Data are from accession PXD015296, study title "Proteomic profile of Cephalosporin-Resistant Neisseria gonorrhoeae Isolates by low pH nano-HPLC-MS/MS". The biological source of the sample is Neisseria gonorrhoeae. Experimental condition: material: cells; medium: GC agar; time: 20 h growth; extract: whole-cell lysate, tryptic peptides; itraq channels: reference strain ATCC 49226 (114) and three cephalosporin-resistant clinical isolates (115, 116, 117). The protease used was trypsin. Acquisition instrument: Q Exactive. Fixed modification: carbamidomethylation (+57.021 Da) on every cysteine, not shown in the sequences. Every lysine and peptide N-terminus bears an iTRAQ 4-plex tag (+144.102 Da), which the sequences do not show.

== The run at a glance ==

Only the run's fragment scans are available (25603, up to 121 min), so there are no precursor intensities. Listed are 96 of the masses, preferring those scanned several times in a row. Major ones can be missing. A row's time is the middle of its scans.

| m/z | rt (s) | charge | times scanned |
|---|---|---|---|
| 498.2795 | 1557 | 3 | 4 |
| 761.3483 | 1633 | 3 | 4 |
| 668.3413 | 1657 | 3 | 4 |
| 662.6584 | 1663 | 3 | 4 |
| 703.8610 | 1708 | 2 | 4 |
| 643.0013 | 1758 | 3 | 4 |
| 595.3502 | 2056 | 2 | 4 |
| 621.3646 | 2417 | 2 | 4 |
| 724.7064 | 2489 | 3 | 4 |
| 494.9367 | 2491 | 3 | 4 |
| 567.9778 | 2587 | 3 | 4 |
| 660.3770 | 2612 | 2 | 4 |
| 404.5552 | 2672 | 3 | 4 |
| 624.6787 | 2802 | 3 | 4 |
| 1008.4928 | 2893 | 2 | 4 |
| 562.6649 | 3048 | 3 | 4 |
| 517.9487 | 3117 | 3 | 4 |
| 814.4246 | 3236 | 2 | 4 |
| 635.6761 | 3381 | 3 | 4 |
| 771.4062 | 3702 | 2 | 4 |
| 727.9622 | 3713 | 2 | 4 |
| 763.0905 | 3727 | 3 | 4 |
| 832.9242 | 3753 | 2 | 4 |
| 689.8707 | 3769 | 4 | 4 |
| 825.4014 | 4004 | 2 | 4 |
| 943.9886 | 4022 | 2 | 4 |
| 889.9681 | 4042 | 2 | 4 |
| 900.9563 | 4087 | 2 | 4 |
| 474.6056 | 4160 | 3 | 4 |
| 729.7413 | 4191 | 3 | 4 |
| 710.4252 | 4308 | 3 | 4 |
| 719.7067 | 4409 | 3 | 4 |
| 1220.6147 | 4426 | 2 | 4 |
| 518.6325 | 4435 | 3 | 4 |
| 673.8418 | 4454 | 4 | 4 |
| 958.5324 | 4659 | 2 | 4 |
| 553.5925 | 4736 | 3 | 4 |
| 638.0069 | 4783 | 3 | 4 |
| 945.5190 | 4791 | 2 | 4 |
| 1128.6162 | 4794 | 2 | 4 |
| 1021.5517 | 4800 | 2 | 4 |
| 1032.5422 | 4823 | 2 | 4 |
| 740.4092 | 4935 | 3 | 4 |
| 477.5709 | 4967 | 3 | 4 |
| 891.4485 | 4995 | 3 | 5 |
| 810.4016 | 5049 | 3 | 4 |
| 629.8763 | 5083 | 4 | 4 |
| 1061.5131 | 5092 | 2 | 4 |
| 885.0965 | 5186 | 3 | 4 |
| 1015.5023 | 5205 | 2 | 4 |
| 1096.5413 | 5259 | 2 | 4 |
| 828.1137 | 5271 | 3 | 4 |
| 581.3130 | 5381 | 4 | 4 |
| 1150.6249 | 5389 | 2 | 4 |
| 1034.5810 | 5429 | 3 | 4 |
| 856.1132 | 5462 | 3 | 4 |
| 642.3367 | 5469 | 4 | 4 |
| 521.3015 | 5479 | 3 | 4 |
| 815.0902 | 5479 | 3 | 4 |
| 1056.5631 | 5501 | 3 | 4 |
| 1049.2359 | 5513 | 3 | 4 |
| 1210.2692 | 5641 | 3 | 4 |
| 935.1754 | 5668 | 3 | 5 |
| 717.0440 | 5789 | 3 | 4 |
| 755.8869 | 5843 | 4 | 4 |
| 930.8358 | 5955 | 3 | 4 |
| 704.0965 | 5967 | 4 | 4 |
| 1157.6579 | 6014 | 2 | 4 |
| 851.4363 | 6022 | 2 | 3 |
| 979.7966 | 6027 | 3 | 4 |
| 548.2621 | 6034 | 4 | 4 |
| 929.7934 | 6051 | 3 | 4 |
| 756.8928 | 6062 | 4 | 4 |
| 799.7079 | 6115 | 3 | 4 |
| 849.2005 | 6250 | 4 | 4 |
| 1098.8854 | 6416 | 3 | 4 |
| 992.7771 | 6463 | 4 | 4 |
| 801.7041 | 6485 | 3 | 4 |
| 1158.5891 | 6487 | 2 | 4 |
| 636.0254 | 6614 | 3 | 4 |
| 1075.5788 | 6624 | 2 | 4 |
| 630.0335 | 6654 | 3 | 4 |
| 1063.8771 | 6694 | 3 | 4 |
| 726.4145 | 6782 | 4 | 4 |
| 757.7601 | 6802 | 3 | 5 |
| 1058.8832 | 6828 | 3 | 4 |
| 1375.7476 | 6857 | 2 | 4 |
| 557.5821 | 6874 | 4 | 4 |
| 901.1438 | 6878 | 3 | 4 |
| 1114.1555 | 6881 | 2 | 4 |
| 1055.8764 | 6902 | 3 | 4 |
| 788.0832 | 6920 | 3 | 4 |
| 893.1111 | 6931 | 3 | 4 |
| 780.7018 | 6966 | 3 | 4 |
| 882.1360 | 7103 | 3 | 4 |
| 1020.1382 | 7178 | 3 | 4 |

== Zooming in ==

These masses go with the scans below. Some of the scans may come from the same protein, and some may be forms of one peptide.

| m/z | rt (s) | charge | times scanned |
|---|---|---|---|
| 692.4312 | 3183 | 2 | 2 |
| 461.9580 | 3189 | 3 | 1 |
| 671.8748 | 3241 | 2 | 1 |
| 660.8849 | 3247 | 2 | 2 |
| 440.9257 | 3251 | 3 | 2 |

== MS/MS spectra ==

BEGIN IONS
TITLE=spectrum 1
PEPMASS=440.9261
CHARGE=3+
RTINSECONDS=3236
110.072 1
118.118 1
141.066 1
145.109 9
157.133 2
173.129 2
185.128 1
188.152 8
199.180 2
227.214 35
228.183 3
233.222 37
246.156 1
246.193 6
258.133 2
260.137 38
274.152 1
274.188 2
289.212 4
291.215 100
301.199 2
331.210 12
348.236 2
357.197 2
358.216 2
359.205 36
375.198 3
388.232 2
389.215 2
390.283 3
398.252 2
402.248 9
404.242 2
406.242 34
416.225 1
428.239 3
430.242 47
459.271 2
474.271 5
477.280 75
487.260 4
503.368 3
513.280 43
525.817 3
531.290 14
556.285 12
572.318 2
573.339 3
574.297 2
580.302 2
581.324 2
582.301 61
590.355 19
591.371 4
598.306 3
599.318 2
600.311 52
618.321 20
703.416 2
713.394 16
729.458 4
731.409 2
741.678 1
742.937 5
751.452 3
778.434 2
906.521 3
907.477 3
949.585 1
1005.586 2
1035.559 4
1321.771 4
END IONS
Call: DVATSLIADK
Est. probability: 99%
Fragment assignments: 291.215 = y(1), 477.280 = y(3), 600.311 = b(5)-H2O, 430.242 = b(3), 513.280 = b(4)-H2O, 260.137 = b(1), 359.205 = b(2), 406.242 = y(2), 618.321 = b(5), 713.394 = b(6)-H2O, 531.290 = b(4), 331.210 = a(2), 145.109 = intact tag, 402.248 = a(3), 573.339 = y(4)-NH3, 459.271 = y(3)-H2O, 703.416 = a(6), 157.133 = IA-CO internal, 731.409 = b(6), 274.188 = y(1)-NH3, 388.232 = y(2)-H2O, 389.215 = y(2)-NH3, 185.128 = IA internal

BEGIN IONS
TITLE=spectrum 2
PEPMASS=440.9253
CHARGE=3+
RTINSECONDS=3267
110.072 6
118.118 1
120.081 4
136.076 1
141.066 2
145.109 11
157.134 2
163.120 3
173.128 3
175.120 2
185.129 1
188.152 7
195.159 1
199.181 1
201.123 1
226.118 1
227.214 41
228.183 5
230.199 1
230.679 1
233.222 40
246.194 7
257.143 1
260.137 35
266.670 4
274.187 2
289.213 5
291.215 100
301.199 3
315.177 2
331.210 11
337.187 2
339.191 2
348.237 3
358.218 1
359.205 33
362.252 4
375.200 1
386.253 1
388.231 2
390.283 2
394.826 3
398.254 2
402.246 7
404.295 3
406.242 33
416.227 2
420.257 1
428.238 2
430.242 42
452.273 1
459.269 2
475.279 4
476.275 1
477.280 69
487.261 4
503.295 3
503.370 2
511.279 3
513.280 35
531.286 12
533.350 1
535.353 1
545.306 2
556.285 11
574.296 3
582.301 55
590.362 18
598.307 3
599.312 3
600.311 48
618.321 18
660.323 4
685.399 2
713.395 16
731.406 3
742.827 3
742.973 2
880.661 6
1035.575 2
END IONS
The same precursor as scan 1. The peaks in common include that scan's b(2), b(3), b(4), b(5), b(6), y(1), y(2) and y(3).
Call: DVATSLIADK
Est. probability: 99%
Fragment assignments: 291.215 = y(1), 477.280 = y(3), 600.311 = b(5)-H2O, 430.242 = b(3), 260.137 = b(1), 513.280 = b(4)-H2O, 359.205 = b(2), 406.242 = y(2), 590.362 = y(4), 618.321 = b(5), 713.395 = b(6)-H2O, 531.286 = b(4), 145.109 = intact tag, 331.210 = a(2), 402.246 = a(3), 503.295 = a(4), 731.406 = b(6), 173.128 = SL-CO internal, 157.134 = IA-CO internal, 459.269 = y(3)-H2O, 388.231 = y(2)-H2O, 274.187 = y(1)-NH3, 185.129 = IA internal, 201.123 = SL internal

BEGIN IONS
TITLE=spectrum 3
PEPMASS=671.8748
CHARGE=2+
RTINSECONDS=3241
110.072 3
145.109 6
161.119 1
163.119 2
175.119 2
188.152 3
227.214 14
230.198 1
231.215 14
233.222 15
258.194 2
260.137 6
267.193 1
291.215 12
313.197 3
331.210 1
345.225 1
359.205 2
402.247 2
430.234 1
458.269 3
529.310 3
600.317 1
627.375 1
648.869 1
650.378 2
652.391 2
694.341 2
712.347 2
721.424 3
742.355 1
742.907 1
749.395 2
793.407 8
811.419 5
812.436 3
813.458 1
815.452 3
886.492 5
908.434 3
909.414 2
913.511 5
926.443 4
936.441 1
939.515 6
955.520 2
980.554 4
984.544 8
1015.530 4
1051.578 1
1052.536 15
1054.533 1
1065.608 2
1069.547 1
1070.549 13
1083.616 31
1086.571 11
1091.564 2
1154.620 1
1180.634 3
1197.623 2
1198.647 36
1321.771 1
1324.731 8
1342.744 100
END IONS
Call: DVATSLIADK plus a sodium ion in place of a proton (+21.982 Da), site not determined
Est. probability: 40%
Fragment assignments: 1342.744 = parent, 1083.616 = y(9), 1052.536 = b(9), 291.215 = y(1), 984.544 = y(8), 145.109 = intact tag, 260.137 = b(1), 913.511 = y(7), 1065.608 = y(9)-H2O, 359.205 = b(2), 402.247 = a(3), 331.210 = a(2), 600.317 = b(5)-H2O

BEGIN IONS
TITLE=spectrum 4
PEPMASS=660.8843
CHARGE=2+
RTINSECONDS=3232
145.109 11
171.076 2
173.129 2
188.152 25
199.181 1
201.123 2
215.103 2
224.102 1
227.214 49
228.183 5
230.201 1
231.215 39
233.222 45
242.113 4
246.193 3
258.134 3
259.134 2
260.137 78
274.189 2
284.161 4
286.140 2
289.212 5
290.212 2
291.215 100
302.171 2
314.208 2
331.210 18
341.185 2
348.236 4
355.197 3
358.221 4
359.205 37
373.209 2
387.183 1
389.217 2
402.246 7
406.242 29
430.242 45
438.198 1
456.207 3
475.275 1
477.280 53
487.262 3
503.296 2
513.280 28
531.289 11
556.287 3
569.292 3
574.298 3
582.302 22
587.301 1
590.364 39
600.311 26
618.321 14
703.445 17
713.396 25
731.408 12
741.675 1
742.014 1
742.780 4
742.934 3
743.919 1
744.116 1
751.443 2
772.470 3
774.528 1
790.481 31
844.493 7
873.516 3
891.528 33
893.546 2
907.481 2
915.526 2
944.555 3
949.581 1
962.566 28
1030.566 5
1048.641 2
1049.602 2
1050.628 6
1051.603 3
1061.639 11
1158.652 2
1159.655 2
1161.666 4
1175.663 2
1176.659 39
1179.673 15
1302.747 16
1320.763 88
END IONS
Same neutral mass as scan 2, at another charge. Recurring here: that scan's b(3), b(4), b(5), b(6), y(1), y(2), y(3) and y(4).
Call: DVATSLIADK
Est. probability: 99%
Fragment assignments: 291.215 = y(1), 1320.763 = parent, 260.137 = b(1), 477.280 = y(3), 430.242 = b(3), 590.364 = y(4), 359.205 = b(2), 891.528 = y(7), 790.481 = y(6), 406.242 = y(2), 962.566 = y(8), 513.280 = b(4)-H2O, 600.311 = b(5)-H2O, 713.396 = b(6)-H2O, 331.210 = a(2), 703.445 = y(5), 618.321 = b(5), 731.408 = b(6), 145.109 = intact tag, 1061.639 = y(9), 531.289 = b(4), 844.493 = b(7), 402.246 = a(3), 284.161 = TSL-H2O internal, 944.555 = y(8)-H2O, 772.470 = y(6)-H2O, 873.516 = y(7)-H2O, 503.296 = a(4), 201.123 = SL internal, 302.171 = TSL internal, 915.526 = b(8), 389.217 = y(2)-NH3, 373.209 = ATSL internal, 173.129 = SL-CO internal, 274.189 = y(1)-NH3, 314.208 = SLI internal

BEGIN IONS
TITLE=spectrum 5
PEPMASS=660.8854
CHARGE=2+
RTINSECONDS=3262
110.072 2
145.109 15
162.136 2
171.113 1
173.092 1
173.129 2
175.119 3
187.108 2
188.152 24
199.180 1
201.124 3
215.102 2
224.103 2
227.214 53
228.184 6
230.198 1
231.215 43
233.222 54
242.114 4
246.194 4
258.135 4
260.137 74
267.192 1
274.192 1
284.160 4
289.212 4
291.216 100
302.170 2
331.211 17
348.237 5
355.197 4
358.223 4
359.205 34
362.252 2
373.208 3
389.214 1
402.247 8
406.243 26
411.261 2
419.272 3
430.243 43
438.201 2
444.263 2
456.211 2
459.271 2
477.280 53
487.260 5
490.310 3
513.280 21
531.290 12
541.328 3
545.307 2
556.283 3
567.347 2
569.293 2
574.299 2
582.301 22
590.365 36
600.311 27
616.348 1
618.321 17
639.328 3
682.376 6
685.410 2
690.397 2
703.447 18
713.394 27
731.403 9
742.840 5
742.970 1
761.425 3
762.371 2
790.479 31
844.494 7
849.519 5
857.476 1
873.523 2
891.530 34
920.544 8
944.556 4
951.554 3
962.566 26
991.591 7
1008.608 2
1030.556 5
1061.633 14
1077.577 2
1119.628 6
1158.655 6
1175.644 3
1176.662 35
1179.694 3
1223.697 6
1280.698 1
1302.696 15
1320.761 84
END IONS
Same neutral mass as scan 1, in a different charge state and at about the same time. Recurring here: that scan's b(2), b(3), b(4), b(5), b(6), y(1), y(2) and y(3).
Call: DVATSLIADK
Est. probability: 99%
Fragment assignments: 291.216 = y(1), 1320.761 = parent, 260.137 = b(1), 477.280 = y(3), 430.243 = b(3), 590.365 = y(4), 359.205 = b(2), 891.530 = y(7), 790.479 = y(6), 713.394 = b(6)-H2O, 600.311 = b(5)-H2O, 962.566 = y(8), 406.243 = y(2), 513.280 = b(4)-H2O, 703.447 = y(5), 331.211 = a(2), 618.321 = b(5), 145.109 = intact tag, 1061.633 = y(9), 531.290 = b(4), 731.403 = b(6), 402.247 = a(3), 844.494 = b(7), 1030.556 = b(9), 284.160 = TSL-H2O internal, 944.556 = y(8)-H2O, 201.124 = SL internal, 373.208 = ATSL internal, 873.523 = y(7)-H2O, 302.170 = TSL internal, 459.271 = y(3)-H2O, 173.129 = SL-CO internal, 389.214 = y(2)-NH3, 173.092 = AT internal, 171.113 = VA internal, 274.192 = y(1)-NH3
Another precursor seems to contribute: KSTPFAAQVAAEAAGK, 3+, precursor 660.38. Ions: 348.237 = y(2), 419.272 = y(3), 490.310 = y(4), 690.397 = y(6), 761.425 = y(7), 920.544 = b(6)

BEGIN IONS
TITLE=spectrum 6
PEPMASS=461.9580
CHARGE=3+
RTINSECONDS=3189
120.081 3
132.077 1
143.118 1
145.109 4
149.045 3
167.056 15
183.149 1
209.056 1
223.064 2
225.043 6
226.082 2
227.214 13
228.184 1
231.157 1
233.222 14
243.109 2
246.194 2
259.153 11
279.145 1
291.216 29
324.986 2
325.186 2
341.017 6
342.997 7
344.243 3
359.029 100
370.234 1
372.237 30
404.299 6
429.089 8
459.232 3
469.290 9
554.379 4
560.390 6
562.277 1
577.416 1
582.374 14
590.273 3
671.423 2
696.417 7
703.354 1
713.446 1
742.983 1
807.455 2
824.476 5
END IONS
Call: NLPINQVGIK
Est. probability: 99%
Fragment assignments: 372.237 = b(2), 291.216 = y(1), 582.374 = b(4), 259.153 = b(1), 469.290 = b(3), 696.417 = b(5), 560.390 = y(4), 404.299 = y(2), 824.476 = b(6), 145.109 = intact tag, 554.379 = a(4), 344.243 = a(2), 671.423 = y(5)-NH3, 807.455 = b(6)-NH3, 325.186 = PIN internal, 231.157 = a(1)

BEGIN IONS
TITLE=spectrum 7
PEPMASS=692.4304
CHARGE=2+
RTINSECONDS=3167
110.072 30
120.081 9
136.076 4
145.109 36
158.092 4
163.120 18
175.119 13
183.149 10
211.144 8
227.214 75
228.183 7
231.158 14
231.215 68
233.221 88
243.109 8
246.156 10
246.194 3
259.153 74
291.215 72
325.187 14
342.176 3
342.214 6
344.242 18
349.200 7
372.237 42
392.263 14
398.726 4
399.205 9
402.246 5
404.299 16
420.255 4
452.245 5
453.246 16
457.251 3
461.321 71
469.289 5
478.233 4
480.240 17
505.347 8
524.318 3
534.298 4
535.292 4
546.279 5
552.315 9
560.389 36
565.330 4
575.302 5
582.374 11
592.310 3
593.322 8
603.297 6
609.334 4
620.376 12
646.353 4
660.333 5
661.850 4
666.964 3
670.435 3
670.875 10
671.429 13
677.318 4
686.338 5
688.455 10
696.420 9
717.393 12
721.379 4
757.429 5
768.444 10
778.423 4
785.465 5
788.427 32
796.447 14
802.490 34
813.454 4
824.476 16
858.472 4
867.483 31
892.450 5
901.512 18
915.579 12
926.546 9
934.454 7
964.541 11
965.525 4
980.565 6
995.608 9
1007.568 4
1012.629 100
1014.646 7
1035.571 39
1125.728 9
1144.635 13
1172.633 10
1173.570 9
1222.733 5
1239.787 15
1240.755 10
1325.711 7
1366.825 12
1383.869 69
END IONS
The same neutral mass as scan 6, in a different charge state and at about the same time. Shared peaks include scan 6's b(2), b(3), b(4), b(5), b(6), y(1), y(2) and y(4).
Call: NLPINQVGIK
Est. probability: 99%
Fragment assignments: 1012.629 = y(8), 259.153 = b(1), 291.215 = y(1), 461.321 = y(3), 372.237 = b(2), 145.109 = intact tag, 560.389 = y(4), 802.490 = y(6), 344.242 = a(2), 824.476 = b(6), 453.246 = PINQ internal, 404.299 = y(2), 325.187 = PIN internal, 231.158 = a(1), 671.429 = y(5)-NH3, 915.579 = y(7), 582.374 = b(4), 688.455 = y(5), 552.315 = PINQV internal, 995.608 = y(8)-NH3, 696.420 = b(5), 980.565 = b(8), 785.465 = y(6)-NH3, 469.289 = b(3), 609.334 = PINQVG internal, 342.176 = NQV internal

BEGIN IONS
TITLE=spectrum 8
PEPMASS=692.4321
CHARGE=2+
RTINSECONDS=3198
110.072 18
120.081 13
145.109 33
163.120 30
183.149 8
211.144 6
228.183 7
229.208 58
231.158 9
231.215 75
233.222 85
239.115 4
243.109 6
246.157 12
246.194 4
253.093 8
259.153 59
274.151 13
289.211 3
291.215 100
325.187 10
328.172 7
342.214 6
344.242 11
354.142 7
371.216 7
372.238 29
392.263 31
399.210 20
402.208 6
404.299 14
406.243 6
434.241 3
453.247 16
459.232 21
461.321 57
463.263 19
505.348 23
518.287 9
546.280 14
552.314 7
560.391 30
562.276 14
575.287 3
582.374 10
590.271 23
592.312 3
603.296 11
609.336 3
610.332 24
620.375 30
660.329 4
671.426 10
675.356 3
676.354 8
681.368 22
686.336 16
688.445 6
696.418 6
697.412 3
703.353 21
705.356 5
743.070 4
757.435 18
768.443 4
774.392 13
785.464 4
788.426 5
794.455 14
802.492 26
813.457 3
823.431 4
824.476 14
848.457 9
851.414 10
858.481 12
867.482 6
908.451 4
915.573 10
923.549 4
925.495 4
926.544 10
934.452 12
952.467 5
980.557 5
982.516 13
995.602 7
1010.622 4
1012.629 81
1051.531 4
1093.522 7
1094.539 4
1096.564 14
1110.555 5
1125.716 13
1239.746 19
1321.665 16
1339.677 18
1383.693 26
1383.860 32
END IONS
Same neutral mass as scan 6, at another charge and at about the same time. The peaks in common include that scan's b(1), b(2), b(4), b(5), b(6), y(1), y(2) and y(4).
Call: NLPINQVGIK
Est. probability: 99%
Fragment assignments: 291.215 = y(1), 1012.629 = y(8), 259.153 = b(1), 461.321 = y(3), 145.109 = intact tag, 1383.860 = parent, 560.391 = y(4), 372.238 = b(2), 802.492 = y(6), 453.247 = PINQ internal, 404.299 = y(2), 824.476 = b(6), 1125.716 = y(9), 344.242 = a(2), 671.426 = y(5)-NH3, 915.573 = y(7), 325.187 = PIN internal, 582.374 = b(4), 231.158 = a(1), 995.602 = y(8)-NH3, 552.314 = PINQV internal, 688.445 = y(5), 696.418 = b(5), 980.557 = b(8), 785.464 = y(6)-NH3, 923.549 = b(7), 609.336 = PINQVG internal
Another precursor seems to contribute: EQGMLAFGDK, 2+, precursor 692.36. Ions: 402.208 = b(2), 406.243 = y(2), 459.232 = b(3), 463.263 = y(3), 590.271 = b(4), 610.332 = y(4), 681.368 = y(5), 703.353 = b(5), 774.392 = b(6), 794.455 = y(6), 925.495 = y(7), 982.516 = y(8)

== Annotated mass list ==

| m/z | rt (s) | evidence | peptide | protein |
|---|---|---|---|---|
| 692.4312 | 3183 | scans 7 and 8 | NLPINQVGIK | folE2 |
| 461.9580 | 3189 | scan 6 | NLPINQVGIK | folE2 |
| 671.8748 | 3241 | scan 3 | DVATSLIADK, carrying a sodium ion in place of a proton (+21.982 Da) at an undetermined site (only a guess) | folE2, if the peptide is right |
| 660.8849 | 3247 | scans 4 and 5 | DVATSLIADK | folE2 |
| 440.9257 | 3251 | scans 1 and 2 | DVATSLIADK | folE2 |

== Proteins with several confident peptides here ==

- Scans 1, 2, 4, 5, 6, 7 and 8: 2 peptides of GTP cyclohydrolase FolE2 (folE2, Q5F9K6). These scans cover residues 15-24 and 221-230 of its 257 residues. Scan 3 may belong here too.